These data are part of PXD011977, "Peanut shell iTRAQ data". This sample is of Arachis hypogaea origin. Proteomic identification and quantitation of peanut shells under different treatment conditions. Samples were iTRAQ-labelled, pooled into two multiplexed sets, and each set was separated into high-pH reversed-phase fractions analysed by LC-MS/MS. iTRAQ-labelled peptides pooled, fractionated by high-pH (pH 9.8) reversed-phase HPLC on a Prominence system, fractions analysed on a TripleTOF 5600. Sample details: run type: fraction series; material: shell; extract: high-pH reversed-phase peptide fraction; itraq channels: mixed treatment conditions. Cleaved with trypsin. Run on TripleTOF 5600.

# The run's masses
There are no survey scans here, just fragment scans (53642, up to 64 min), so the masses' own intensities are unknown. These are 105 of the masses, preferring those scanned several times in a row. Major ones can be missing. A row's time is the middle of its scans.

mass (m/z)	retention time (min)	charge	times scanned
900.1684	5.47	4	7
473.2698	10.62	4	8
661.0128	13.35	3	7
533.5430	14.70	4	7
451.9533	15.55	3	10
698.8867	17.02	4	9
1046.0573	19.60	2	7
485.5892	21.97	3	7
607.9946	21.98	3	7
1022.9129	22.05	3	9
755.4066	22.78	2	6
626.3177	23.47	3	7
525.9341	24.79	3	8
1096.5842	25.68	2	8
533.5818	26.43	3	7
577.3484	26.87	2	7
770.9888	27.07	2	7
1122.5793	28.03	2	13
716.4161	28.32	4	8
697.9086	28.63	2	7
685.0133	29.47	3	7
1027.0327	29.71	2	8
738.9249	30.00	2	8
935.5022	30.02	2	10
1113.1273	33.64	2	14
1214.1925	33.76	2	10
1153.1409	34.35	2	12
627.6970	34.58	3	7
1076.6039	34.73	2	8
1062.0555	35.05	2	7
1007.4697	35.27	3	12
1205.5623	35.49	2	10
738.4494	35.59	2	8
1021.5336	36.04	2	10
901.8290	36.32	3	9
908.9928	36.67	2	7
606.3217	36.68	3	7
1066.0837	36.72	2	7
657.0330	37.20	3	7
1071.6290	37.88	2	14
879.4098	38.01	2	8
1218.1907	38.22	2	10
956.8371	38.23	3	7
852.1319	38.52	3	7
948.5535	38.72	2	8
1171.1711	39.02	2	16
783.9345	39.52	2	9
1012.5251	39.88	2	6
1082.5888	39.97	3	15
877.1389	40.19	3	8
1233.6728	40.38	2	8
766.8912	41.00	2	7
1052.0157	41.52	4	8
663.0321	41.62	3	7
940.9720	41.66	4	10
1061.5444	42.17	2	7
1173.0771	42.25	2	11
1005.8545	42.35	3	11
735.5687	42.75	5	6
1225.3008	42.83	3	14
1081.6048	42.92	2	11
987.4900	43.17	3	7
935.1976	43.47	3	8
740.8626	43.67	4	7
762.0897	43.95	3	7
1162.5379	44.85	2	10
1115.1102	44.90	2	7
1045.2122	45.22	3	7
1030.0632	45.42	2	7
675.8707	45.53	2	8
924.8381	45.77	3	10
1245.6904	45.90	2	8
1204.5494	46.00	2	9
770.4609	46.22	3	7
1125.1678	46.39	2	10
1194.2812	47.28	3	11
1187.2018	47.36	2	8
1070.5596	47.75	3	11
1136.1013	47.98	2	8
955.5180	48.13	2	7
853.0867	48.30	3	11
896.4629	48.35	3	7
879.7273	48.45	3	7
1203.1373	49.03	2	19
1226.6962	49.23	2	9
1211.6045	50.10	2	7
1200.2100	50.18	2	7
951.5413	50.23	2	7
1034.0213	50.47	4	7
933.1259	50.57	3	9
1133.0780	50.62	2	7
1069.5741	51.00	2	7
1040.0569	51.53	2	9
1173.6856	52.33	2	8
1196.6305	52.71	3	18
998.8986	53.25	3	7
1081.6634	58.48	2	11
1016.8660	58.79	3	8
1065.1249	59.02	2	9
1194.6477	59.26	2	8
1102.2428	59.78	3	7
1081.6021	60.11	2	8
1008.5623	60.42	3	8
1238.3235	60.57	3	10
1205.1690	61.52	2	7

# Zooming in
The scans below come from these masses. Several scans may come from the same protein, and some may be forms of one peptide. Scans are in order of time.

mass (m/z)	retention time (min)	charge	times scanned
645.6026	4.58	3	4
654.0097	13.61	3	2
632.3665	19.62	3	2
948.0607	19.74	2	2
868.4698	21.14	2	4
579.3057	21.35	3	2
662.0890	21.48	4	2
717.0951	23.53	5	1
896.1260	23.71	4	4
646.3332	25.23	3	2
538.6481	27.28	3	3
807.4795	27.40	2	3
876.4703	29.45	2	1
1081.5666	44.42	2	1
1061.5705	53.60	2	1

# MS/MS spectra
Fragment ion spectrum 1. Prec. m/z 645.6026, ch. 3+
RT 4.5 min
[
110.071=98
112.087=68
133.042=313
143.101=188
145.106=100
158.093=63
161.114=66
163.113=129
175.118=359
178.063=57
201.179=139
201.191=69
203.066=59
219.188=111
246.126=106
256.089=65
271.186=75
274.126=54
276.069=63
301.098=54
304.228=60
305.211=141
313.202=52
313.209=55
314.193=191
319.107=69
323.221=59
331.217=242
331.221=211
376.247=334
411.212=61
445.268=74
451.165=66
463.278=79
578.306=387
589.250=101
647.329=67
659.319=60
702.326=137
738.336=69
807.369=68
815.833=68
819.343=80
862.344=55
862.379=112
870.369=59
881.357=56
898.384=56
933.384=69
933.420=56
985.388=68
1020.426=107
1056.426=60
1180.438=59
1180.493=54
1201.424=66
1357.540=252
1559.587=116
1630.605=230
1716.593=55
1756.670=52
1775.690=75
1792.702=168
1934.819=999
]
Suggested sequence: (+304.21)-ASDC(+57.02)C(+57.02)SAC(+57.02)IC(+57.02)DRR
Reliability: 99%
Explained peaks: immonium R-NH3 = 112.087, immonium C(cam) = 133.042, y1-NH3 = 158.093, y1 = 175.118, int(C(+57.02)SA-H2O) = 301.098, whole tag = 305.211, y2-H2O = 313.209, y2-NH3 = 314.193, int(C(+57.02)SA) = 319.107, y2 = 331.221, b1 = 376.247, b2-H2O = 445.268, b2 = 463.278, b3 = 578.306, y4-NH3 = 589.250, y5-NH3 = 702.326, b4 = 738.336, y6-NH3 = 862.379, a5 = 870.369, b5 = 898.384, y7-NH3 = 933.420, b6 = 985.388, y8-NH3 = 1020.426, b7 = 1056.426, y10 = 1357.540, y12 = 1559.587, parent = 1934.819

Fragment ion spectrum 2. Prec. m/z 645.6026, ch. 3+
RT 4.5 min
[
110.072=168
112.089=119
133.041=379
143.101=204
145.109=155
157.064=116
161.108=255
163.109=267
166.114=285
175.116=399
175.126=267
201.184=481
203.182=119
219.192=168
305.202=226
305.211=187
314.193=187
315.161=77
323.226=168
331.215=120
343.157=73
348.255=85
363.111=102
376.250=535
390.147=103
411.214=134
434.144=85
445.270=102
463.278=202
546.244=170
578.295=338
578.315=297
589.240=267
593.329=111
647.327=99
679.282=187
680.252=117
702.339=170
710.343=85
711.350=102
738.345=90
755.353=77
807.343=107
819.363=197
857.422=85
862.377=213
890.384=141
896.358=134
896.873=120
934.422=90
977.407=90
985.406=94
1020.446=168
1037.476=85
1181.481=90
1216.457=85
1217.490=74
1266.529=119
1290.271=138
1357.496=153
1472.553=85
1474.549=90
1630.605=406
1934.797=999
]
Same precursor as scan 1 and at about the same time. The peaks in common include that scan's b1, b2, b3, b4, b6, y1 and y2.
Suggested sequence: (+304.21)-ASDC(+57.02)C(+57.02)SAC(+57.02)IC(+57.02)DRR
Reliability: 99%
Explained peaks: immonium R-NH3 = 112.089, immonium C(cam) = 133.041, y2^2 = 166.114, y1 = 175.116, whole tag = 305.211, y2-NH3 = 314.193, y2 = 331.215, a1 = 348.255, b1 = 376.250, b2-H2O = 445.270, b2 = 463.278, b3 = 578.315, y4-NH3 = 589.240, y5-NH3 = 702.339, a4 = 710.343, b4 = 738.345, y6-NH3 = 862.377, b6 = 985.406, y8-NH3 = 1020.446, y8 = 1037.476, b8 = 1216.457, y10 = 1357.496, y11 = 1472.553

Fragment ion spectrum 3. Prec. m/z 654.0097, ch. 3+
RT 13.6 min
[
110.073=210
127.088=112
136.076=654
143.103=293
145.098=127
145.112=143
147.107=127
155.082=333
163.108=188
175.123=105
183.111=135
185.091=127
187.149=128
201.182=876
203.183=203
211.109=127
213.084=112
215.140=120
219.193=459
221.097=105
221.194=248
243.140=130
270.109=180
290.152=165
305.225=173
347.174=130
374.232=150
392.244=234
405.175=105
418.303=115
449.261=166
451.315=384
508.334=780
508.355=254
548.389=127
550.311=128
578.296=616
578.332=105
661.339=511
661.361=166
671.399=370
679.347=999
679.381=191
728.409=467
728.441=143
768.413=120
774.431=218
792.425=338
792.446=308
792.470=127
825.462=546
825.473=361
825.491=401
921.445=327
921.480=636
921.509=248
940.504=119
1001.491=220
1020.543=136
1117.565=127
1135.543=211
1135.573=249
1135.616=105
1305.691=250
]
Suggested sequence: (+304.21)-SGETLEVDPGYGK(+304.21)
Reliability: 99%
Explained peaks: immonium Y = 136.076, int(DPG) = 270.109, b1 = 392.244, b2 = 449.261, y1 = 451.315, y2 = 508.334, a3 = 550.311, b3 = 578.296, b4-H2O = 661.339, y3 = 671.399, b4 = 679.347, y4 = 728.409, b5-H2O = 774.431, b5 = 792.446, y5 = 825.473, b6 = 921.480, y6 = 940.504, b7 = 1020.543, b8-H2O = 1117.565, b8 = 1135.573

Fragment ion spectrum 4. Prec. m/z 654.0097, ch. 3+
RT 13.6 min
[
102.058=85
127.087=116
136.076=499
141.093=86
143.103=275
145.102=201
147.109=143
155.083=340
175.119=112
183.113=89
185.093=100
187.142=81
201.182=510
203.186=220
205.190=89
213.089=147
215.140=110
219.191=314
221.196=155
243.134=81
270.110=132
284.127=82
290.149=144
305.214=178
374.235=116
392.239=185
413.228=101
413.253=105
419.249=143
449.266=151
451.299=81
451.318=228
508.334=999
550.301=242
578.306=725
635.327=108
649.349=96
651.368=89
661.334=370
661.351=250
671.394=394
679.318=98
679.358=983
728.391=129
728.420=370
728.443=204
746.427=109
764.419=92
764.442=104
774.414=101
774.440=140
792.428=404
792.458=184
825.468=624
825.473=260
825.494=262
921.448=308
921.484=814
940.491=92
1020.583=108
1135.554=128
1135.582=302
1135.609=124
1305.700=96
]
The same precursor as scan 3 and at about the same time. The peaks in common include that scan's b6, b8, y1, y2, y3, y4, y5 and y6.
Suggested sequence: (+304.21)-SGETLEVDPGYGK(+304.21)
Reliability: 99%
Explained peaks: immonium Y = 136.076, int(TL-CO) = 187.142, int(TL) = 215.140, int(LE) = 243.134, whole tag = 305.214, b1 = 392.239, b2 = 449.266, y1 = 451.318, y2 = 508.334, b3 = 578.306, b4-H2O = 661.351, y3 = 671.394, b4 = 679.358, y4 = 728.420, a5 = 764.442, b5-H2O = 774.440, b5 = 792.428, y5 = 825.473, b6 = 921.484, y6 = 940.491, b8 = 1135.582

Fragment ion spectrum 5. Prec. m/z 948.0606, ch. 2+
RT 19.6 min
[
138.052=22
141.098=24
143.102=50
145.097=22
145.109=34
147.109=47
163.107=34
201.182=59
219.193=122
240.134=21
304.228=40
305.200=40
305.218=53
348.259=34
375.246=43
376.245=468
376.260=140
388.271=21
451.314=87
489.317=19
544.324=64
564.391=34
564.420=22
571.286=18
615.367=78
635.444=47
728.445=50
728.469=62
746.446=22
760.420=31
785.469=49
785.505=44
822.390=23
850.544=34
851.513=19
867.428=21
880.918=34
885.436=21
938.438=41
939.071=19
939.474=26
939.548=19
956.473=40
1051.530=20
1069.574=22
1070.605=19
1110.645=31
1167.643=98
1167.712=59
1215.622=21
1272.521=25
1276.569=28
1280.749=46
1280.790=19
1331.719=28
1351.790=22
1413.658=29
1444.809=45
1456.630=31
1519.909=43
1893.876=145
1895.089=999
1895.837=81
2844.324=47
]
Suggested sequence: (+304.21)-APAALGPYSQAIK(+304.21)
Reliability: 99%
Explained peaks: int(PAA) = 240.134, a1 = 348.259, b1 = 376.245, y1 = 451.314, y2 = 564.391, b4 = 615.367, y3 = 635.444, b5 = 728.469, b6 = 785.469, y5 = 850.544, parent-H2O^2 = 939.071, parent-NH3^2 = 939.548, y7 = 1110.645, y9 = 1280.749, b11 = 1331.719, y10 = 1351.790, b12 = 1444.809, y12 = 1519.909

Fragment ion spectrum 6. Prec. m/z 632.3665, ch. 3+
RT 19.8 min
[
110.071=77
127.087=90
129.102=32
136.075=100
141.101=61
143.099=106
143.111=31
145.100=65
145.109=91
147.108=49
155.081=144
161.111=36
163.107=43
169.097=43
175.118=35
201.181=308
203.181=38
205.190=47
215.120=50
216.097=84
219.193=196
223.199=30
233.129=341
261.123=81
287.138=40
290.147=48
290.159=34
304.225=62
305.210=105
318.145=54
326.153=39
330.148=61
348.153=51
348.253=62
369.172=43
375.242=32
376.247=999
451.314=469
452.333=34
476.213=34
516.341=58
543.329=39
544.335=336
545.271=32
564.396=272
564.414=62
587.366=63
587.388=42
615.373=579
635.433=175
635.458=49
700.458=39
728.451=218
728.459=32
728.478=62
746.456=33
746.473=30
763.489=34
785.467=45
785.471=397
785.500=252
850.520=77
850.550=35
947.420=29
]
Same neutral mass as scan 5, at another charge and at about the same time. The peaks in common include scan 5's b1, b4, b5, b6, y1, y2 and y3.
Suggested sequence: (+304.21)-APAALGPYSQAIK(+304.21)
Reliability: 99%
Explained peaks: int(GP-CO) = 127.087, immonium Y = 136.075, int(PA-CO) = 141.101, int(GP) = 155.081, int(PA) = 169.097, int(SQ) = 216.097, int(PY) = 261.123, whole tag = 305.210, int(PYS) = 348.153, a1 = 348.253, b1 = 376.247, y1 = 451.314, a3 = 516.341, b3 = 544.335, y2 = 564.396, b4 = 615.373, y3 = 635.433, a5 = 700.458, b5 = 728.459, y4-NH3 = 746.473, y4 = 763.489, b6 = 785.471, y5 = 850.520

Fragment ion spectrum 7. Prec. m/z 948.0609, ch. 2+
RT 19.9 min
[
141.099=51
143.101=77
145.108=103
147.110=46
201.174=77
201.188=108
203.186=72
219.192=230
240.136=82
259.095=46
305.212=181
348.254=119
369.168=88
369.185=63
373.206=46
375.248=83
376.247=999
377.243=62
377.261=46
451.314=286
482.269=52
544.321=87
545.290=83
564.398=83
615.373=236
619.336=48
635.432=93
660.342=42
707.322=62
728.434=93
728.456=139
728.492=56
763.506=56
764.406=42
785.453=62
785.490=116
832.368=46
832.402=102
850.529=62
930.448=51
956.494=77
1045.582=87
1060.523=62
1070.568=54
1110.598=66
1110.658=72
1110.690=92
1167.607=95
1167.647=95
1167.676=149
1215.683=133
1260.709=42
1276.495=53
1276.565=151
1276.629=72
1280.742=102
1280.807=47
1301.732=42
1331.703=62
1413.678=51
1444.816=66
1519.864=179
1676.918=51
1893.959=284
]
The same precursor as scan 5 and at about the same time. The peaks in common include that scan's b11, b12, y1, y2, y3, y5, y7 and y9.
Suggested sequence: (+304.21)-APAALGPYSQAIK(+304.21)
Reliability: 99%
Explained peaks: whole tag = 305.212, a1 = 348.254, b1 = 376.247, y1 = 451.314, y2 = 564.398, b4 = 615.373, y3 = 635.432, b5 = 728.456, y4 = 763.506, b6 = 785.490, y5 = 850.529, b8 = 1045.582, y7 = 1110.658, y8 = 1167.676, b10 = 1260.709, y9 = 1280.742, b11 = 1331.703, b12 = 1444.816, y12 = 1519.864

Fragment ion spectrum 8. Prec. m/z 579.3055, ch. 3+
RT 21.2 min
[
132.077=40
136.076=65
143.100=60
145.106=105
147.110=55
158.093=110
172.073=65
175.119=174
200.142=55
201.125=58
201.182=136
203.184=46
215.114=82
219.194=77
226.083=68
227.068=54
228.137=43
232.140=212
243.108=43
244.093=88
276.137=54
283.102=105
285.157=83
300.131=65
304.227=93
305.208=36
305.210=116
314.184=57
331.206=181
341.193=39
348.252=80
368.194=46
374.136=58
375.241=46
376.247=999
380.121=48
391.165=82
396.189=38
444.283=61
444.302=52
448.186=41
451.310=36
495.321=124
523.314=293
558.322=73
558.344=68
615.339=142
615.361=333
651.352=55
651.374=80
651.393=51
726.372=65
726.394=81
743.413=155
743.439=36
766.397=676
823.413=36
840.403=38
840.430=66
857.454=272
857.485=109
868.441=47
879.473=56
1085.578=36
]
Suggested sequence: (+304.21)-AFQDLNQGNIVGR
Reliability: 99%
Explained peaks: y1-NH3 = 158.093, int(GN) = 172.073, y1 = 175.119, y2-NH3 = 215.114, y2 = 232.140, int(NQ) = 243.108, int(QD) = 244.093, int(GNI) = 285.157, int(NQG) = 300.131, whole tag = 305.210, y3-NH3 = 314.184, y3 = 331.206, a1 = 348.252, b1 = 376.247, a2 = 495.321, b2 = 523.314, y5 = 558.344, y6 = 615.361, b3 = 651.374, y7-NH3 = 726.394, y7 = 743.413, b4 = 766.397, y8-NH3 = 840.430, y8 = 857.454, b5 = 879.473, y10 = 1085.578

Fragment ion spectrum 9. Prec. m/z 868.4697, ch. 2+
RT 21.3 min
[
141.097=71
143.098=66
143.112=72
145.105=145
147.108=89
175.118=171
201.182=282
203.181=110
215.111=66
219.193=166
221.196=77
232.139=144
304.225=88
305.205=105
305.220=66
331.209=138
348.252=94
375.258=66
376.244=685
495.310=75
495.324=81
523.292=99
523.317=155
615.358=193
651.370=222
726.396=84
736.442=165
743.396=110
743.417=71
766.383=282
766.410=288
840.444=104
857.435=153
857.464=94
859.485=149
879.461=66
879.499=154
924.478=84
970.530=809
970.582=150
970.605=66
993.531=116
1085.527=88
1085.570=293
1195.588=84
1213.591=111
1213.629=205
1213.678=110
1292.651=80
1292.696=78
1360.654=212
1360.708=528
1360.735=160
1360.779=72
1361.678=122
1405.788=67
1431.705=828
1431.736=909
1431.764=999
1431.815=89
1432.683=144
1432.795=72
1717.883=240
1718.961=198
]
The same neutral mass as scan 8, at another charge and at about the same time. Recurring here: that scan's b4, y1, y2, y3, y6, y7, y8 and y10.
Suggested sequence: (+304.21)-AFQDLNQGNIVGR
Reliability: 99%
Explained peaks: y1 = 175.118, y2-NH3 = 215.111, y2 = 232.139, y3 = 331.209, a1 = 348.252, b1 = 376.244, a2 = 495.324, b2 = 523.317, y6 = 615.358, b3 = 651.370, y7-NH3 = 726.396, y7 = 743.417, b4 = 766.410, y8-NH3 = 840.444, y8 = 857.464, parent-H2O^2 = 859.485, b5 = 879.499, y9 = 970.530, b6 = 993.531, y10 = 1085.570, y11 = 1213.629, b9 = 1292.651, y12 = 1360.708

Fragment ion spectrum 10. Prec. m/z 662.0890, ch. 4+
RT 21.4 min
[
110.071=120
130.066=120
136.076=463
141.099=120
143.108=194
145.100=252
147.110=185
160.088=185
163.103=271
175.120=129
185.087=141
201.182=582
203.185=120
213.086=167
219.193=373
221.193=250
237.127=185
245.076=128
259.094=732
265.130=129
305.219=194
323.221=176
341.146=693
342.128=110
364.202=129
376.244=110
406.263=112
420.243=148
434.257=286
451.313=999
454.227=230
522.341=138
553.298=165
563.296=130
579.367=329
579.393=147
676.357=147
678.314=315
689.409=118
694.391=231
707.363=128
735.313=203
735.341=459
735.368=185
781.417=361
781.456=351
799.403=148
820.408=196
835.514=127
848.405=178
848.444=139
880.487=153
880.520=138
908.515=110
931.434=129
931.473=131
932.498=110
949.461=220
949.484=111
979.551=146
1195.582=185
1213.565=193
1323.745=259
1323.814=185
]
Suggested sequence: no reliable match

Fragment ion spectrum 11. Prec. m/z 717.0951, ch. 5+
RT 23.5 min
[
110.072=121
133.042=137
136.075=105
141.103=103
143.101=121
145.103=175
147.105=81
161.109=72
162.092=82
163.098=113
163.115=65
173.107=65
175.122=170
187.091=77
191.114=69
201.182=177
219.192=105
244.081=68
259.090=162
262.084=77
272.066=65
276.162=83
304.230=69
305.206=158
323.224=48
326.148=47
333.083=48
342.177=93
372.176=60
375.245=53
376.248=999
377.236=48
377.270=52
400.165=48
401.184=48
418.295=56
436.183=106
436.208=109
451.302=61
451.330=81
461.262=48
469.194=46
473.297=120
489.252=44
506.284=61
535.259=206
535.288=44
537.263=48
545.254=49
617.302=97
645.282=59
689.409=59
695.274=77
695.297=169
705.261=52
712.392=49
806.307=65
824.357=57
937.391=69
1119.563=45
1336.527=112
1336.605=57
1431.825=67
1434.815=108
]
Suggested sequence: (+304.21)-APPFFQC(+57.02)TC(+57.02)GDTFDHC(+57.02)PAAC(+57.02)NQC(+57.02)VC(+57.02)TR
Reliability: 90%
Explained peaks: immonium H = 110.072, immonium C(cam) = 133.042, y1 = 175.122, y2 = 276.162, int(C(+57.02)GD) = 333.083, int(PPF) = 342.177, b1 = 376.248, y7^2 = 469.194, b2 = 473.297, y4 = 535.259, int(PPFFQ) = 617.302, y5 = 695.297, y6-NH3 = 806.307, y7 = 937.391, y11 = 1336.527

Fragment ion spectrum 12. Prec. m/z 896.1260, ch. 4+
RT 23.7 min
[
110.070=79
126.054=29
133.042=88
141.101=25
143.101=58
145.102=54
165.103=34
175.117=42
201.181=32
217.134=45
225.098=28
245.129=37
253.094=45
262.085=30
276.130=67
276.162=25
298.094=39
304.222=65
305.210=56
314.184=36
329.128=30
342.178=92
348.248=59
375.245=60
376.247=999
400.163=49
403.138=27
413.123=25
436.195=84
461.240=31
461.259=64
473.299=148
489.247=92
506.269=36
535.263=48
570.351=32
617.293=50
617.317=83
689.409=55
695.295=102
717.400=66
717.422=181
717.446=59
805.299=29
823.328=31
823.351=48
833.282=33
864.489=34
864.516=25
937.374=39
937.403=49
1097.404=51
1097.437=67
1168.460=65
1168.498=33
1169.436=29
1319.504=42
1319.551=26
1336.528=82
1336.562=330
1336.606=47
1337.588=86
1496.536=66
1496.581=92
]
The same neutral mass as scan 11, at another charge and at about the same time. Shared peaks include scan 11's b1, b2, y1, y2, y4, y5 and y7.
Suggested sequence: (+304.21)-APPFFQC(+57.02)TC(+57.02)GDTFDHC(+57.02)PAAC(+57.02)NQC(+57.02)VC(+57.02)TR
Reliability: 99%
Explained peaks: immonium H = 110.070, immonium C(cam) = 133.042, y1 = 175.117, int(PF-CO) = 217.134, int(DH-CO) = 225.098, int(PF) = 245.129, int(DH) = 253.094, int(C(+57.02)T) = 262.085, y2 = 276.162, int(HC(+57.02)) = 298.094, whole tag = 305.210, int(C(+57.02)PA) = 329.128, int(PPF) = 342.178, a1 = 348.248, b1 = 376.247, int(FDH) = 400.163, int(C(+57.02)NQ) = 403.138, int(DHC(+57.02)) = 413.123, y3 = 436.195, b2 = 473.299, int(PPFF) = 489.247, y4 = 535.263, b3 = 570.351, y5 = 695.295, b4 = 717.422, y6 = 823.351, b5 = 864.489, y7 = 937.403, y8 = 1097.437, y9 = 1168.460, y11 = 1336.562, y12 = 1496.581

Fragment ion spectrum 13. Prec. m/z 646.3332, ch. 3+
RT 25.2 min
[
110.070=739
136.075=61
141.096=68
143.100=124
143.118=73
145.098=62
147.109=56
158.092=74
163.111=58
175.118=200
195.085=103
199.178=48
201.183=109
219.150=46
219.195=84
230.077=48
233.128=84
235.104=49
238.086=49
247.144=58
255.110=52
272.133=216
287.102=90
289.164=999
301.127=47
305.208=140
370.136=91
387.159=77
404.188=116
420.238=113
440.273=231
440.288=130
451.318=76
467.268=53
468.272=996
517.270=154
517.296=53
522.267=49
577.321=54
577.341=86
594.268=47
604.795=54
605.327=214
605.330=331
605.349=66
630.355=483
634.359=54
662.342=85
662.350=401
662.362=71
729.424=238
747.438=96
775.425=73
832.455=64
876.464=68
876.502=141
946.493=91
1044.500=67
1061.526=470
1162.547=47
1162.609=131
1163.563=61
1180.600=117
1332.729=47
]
Suggested sequence: (+304.21)-YHGLGNDFVLIDNR
Reliability: 99%
Explained peaks: immonium H = 110.070, immonium Y = 136.075, y1-NH3 = 158.092, y1 = 175.118, int(HG) = 195.085, int(FV-CO) = 219.150, int(ND) = 230.077, int(FV) = 247.144, y2-NH3 = 272.133, y2 = 289.164, y3-NH3 = 387.159, y3 = 404.188, a1 = 440.288, b1 = 468.272, y4 = 517.270, b7-H2O^2 = 522.267, a2 = 577.341, b8^2 = 604.795, b2 = 605.330, y5 = 630.355, a3 = 634.359, b3 = 662.362, y6 = 729.424, a4 = 747.438, b4 = 775.425, b5 = 832.455, y7 = 876.502, b6 = 946.493, b7-NH3 = 1044.500, b7 = 1061.526

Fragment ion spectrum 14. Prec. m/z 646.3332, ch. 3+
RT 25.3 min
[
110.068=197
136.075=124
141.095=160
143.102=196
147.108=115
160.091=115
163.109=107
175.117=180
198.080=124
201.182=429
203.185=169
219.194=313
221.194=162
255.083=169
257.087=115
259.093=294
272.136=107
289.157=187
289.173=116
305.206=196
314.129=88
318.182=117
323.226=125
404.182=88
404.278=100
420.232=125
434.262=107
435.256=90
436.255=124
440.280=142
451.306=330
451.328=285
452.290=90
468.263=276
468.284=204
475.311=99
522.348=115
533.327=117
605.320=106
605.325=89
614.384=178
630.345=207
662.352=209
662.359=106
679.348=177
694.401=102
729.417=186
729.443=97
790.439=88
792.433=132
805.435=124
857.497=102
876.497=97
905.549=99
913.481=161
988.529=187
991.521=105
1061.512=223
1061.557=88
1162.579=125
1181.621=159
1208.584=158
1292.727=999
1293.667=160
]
The same precursor as scan 13 and at about the same time. Shared peaks include scan 13's b3, b7, y1, y2, y3, y5, y6 and y7.
Suggested sequence: (+304.21)-YHGLGNDFVLIDNR
Reliability: 99%
Explained peaks: immonium H = 110.068, immonium Y = 136.075, y1 = 175.117, y2-NH3 = 272.136, y2 = 289.157, whole tag = 305.206, y3 = 404.182, a1 = 440.280, b1 = 468.284, b2 = 605.325, y5 = 630.345, b3 = 662.359, y6 = 729.417, y7 = 876.497, y8 = 991.521, b7 = 1061.512, y10 = 1162.579, b8 = 1208.584

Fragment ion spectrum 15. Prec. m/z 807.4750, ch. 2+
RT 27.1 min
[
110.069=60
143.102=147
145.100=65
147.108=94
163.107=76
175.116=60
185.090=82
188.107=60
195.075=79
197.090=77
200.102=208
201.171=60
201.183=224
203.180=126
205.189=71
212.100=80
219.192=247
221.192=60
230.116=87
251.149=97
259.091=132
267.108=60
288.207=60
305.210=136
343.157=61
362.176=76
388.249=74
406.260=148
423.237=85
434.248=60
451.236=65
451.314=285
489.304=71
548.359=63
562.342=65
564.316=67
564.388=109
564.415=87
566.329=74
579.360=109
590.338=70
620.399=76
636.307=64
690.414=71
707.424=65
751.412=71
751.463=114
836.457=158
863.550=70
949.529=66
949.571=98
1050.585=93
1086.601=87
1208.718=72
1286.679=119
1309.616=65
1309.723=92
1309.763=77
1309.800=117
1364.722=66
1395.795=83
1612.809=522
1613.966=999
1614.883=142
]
Suggested sequence: (+304.21)-TTIMLADLK(+304.21)
Reliability: 90%
Explained peaks: whole tag = 305.210, b1 = 406.260, y1 = 451.314, b2-H2O = 489.304, b3 = 620.399, y5 = 863.550, b7 = 1050.585, y8 = 1208.718, parent = 1613.966

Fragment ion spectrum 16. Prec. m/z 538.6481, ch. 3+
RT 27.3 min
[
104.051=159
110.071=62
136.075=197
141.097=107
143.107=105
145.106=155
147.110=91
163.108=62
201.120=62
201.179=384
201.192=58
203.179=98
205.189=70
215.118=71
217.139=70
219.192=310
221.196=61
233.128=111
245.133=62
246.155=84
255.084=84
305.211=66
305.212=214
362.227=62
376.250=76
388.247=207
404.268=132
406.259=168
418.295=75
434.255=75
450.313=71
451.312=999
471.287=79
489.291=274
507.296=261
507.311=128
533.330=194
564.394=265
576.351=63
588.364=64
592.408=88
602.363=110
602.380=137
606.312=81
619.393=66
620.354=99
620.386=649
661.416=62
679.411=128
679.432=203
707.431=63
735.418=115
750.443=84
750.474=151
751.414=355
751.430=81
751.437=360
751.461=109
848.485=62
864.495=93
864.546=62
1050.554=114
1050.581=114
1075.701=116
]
Same neutral mass as scan 15, at another charge and at about the same time. The peaks in common include that scan's b1, b3, b7 and y1.
Suggested sequence: (+304.21)-TTIMLADLK(+304.21)
Reliability: 99%
Explained peaks: immonium M = 104.051, whole tag = 305.211, b1 = 406.259, y1 = 451.312, b2-H2O = 489.291, b2 = 507.311, y2 = 564.394, a3 = 592.408, b3-H2O = 602.380, b3 = 620.386, y3-H2O = 661.416, y3 = 679.432, y4 = 750.474, b4 = 751.430, b7 = 1050.581

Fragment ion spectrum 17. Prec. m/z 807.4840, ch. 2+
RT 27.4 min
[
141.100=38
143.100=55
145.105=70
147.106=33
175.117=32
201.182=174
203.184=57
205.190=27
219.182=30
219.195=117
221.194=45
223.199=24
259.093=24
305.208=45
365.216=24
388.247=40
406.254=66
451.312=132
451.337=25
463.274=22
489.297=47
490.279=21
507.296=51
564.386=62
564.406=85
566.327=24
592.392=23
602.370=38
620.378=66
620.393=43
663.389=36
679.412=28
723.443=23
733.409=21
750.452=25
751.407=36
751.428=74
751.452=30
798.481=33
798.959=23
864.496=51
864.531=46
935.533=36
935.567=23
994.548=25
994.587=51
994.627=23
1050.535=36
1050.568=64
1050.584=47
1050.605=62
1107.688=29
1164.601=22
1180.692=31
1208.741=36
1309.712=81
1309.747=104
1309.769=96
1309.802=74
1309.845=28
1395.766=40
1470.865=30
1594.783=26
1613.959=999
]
Same precursor as scan 15 and at about the same time. Recurring here: scan 15's b1, b3, b7, y1 and y8.
Suggested sequence: (+304.21)-TTIMLADLK(+304.21)
Reliability: 99%
Explained peaks: b1 = 406.254, y1 = 451.312, b2-H2O = 489.297, y2 = 564.406, a3 = 592.392, b3-H2O = 602.370, b3 = 620.393, a4 = 723.443, b4-H2O = 733.409, y4 = 750.452, b4 = 751.428, parent-H2O^2 = 798.481, b5 = 864.531, b6 = 935.567, y6 = 994.587, b7 = 1050.584, y7 = 1107.688, y8 = 1208.741

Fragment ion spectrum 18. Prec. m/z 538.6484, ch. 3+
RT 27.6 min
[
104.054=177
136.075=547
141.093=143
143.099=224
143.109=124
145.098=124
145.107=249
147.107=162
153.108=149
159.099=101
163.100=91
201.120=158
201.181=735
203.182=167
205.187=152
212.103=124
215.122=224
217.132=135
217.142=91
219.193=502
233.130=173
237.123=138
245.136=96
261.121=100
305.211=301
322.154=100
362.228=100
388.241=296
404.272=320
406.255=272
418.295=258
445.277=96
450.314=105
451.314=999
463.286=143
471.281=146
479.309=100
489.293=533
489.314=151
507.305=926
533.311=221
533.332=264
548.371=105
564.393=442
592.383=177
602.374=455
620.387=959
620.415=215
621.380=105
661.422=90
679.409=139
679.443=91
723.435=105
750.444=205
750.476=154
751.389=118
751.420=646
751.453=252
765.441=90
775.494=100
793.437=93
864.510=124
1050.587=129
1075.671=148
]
The same precursor as scan 16 and at about the same time. Recurring here: scan 16's b1, b2, b3, b4, b7, y1, y2 and y4.
Suggested sequence: (+304.21)-TTIMLADLK(+304.21)
Reliability: 99%
Explained peaks: immonium M = 104.054, whole tag = 305.211, b1 = 406.255, y1 = 451.314, a2 = 479.309, b2-H2O = 489.293, b2 = 507.305, y2 = 564.393, a3 = 592.383, b3-H2O = 602.374, b3 = 620.387, y3-H2O = 661.422, a4 = 723.435, y4 = 750.476, b4 = 751.420, b5 = 864.510, b7 = 1050.587

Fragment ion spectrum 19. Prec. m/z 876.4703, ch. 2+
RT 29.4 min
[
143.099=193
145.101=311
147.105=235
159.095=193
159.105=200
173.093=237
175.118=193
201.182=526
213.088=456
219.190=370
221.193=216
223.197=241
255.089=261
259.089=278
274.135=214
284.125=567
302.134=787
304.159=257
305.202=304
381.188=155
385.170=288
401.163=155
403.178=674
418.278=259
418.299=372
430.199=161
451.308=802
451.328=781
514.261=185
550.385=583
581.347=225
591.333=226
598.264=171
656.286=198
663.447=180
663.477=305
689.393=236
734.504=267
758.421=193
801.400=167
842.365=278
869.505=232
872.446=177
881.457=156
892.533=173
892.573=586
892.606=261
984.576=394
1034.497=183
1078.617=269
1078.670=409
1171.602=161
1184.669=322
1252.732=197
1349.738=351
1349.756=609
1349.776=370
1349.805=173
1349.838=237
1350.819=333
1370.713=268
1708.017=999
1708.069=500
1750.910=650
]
Suggested sequence: (+42.01)-STATPSSWGTALVK(+304.21)
Reliability: 99%
Explained peaks: b2-H2O = 213.088, a3 = 274.135, b3-H2O = 284.125, b3 = 302.134, b4-H2O = 385.170, b4 = 403.178, y2 = 550.385, b7-H2O = 656.286, y3 = 663.477, y4 = 734.504, b8-H2O = 842.365, y6 = 892.573, y7 = 1078.670, y9 = 1252.732, y10 = 1349.776

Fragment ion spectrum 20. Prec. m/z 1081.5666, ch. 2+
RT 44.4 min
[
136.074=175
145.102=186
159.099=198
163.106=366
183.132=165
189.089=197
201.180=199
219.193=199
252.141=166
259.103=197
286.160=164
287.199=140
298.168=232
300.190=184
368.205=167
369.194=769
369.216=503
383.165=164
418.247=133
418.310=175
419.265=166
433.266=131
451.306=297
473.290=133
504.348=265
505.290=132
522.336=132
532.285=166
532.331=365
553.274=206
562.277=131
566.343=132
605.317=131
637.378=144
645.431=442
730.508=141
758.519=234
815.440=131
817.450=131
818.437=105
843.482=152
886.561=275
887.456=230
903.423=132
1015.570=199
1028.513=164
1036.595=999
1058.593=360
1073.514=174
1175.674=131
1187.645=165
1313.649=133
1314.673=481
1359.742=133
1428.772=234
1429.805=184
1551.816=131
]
Suggested sequence: unknown

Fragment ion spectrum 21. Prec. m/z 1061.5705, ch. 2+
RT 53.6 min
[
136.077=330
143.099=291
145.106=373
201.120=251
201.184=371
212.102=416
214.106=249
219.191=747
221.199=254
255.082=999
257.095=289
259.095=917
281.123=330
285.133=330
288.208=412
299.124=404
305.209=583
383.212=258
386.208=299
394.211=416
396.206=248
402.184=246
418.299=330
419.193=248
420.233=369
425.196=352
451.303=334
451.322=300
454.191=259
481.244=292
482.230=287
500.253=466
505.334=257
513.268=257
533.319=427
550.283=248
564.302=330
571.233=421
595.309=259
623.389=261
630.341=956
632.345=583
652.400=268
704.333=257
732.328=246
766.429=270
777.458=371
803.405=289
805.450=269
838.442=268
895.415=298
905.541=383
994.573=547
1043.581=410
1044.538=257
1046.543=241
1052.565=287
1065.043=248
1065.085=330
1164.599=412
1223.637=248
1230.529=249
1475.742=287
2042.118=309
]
Suggested sequence: (+304.21)-DLINNGGLDELVFELR selected as M+1
Reliability: 45%
Competing matches: (+304.21)-LIC(+57.02)LENTHANSGGK(+304.21) 10%
More than one sequence is compatible with the scan.
Explained peaks (best match): y2 = 288.208, b1 = 420.233, a2 = 505.334, b2 = 533.319, parent-NH3^2 = 1052.565, y13 = 1475.742

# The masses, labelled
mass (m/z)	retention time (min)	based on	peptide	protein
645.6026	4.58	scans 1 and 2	(+304.21)-ASDC(+57.02)C(+57.02)SAC(+57.02)IC(+57.02)DRR	Bowman-Birk type proteinase inhibitor B-II (A0A6B9V9B1)
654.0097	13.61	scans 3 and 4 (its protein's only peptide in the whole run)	(+304.21)-SGETLEVDPGYGK(+304.21)	C2H2-type domain-containing protein (A0A445CQ48) (rests on one peptide)
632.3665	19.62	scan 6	(+304.21)-APAALGPYSQAIK(+304.21)	Perchloric acid soluble translation inhibitor protein (B4UWE2)
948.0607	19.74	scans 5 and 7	(+304.21)-APAALGPYSQAIK(+304.21)	Perchloric acid soluble translation inhibitor protein (B4UWE2)
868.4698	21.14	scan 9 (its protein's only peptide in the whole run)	(+304.21)-AFQDLNQGNIVGR	Enoyl reductase (ER) domain-containing protein (A0A445DSZ0) (rests on one peptide)
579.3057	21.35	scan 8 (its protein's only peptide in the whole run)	(+304.21)-AFQDLNQGNIVGR	Enoyl reductase (ER) domain-containing protein (A0A445DSZ0) (rests on one peptide)
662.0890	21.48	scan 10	unlabelled	-
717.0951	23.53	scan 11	(+304.21)-APPFFQC(+57.02)TC(+57.02)GDTFDHC(+57.02)PAAC(+57.02)NQC(+57.02)VC(+57.02)TR	Bowman-Birk type proteinase inhibitor B-II (A0A6B9V9B1)
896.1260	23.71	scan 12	(+304.21)-APPFFQC(+57.02)TC(+57.02)GDTFDHC(+57.02)PAAC(+57.02)NQC(+57.02)VC(+57.02)TR	Bowman-Birk type proteinase inhibitor B-II (A0A6B9V9B1)
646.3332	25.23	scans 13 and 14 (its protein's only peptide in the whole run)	(+304.21)-YHGLGNDFVLIDNR	diaminopimelate epimerase (A0A445CJF2) (rests on one peptide)
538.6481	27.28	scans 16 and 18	(+304.21)-TTIMLADLK(+304.21)	Perchloric acid soluble translation inhibitor protein (B4UWE2)
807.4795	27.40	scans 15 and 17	(+304.21)-TTIMLADLK(+304.21)	Perchloric acid soluble translation inhibitor protein (B4UWE2)
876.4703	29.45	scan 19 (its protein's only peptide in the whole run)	(+42.01)-STATPSSWGTALVK(+304.21)	V-ATPase proteolipid subunit C-like domain-containing protein (A0A444ZBG1) (rests on one peptide)
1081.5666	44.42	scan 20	unlabelled	-
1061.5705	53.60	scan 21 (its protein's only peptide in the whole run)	(+304.21)-DLINNGGLDELVFELR selected as M+1 (only a guess)	Uncharacterized protein (A0A445AJK4), if the peptide is right (rests on one peptide)

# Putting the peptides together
- Scans 1, 2, 11 and 12: 2 peptides of Bowman-Birk type proteinase inhibitor B-II (DS421_19g657400, A0A6B9V9B1). These scans cover residues 52-91 of its 113 residues.
- Scans 5, 6, 7, 15, 16, 17 and 18: 2 peptides of Perchloric acid soluble translation inhibitor protein (Ahy_A07g031297, B4UWE2). These scans cover residues 74-86 and 139-147 of its 189 residues.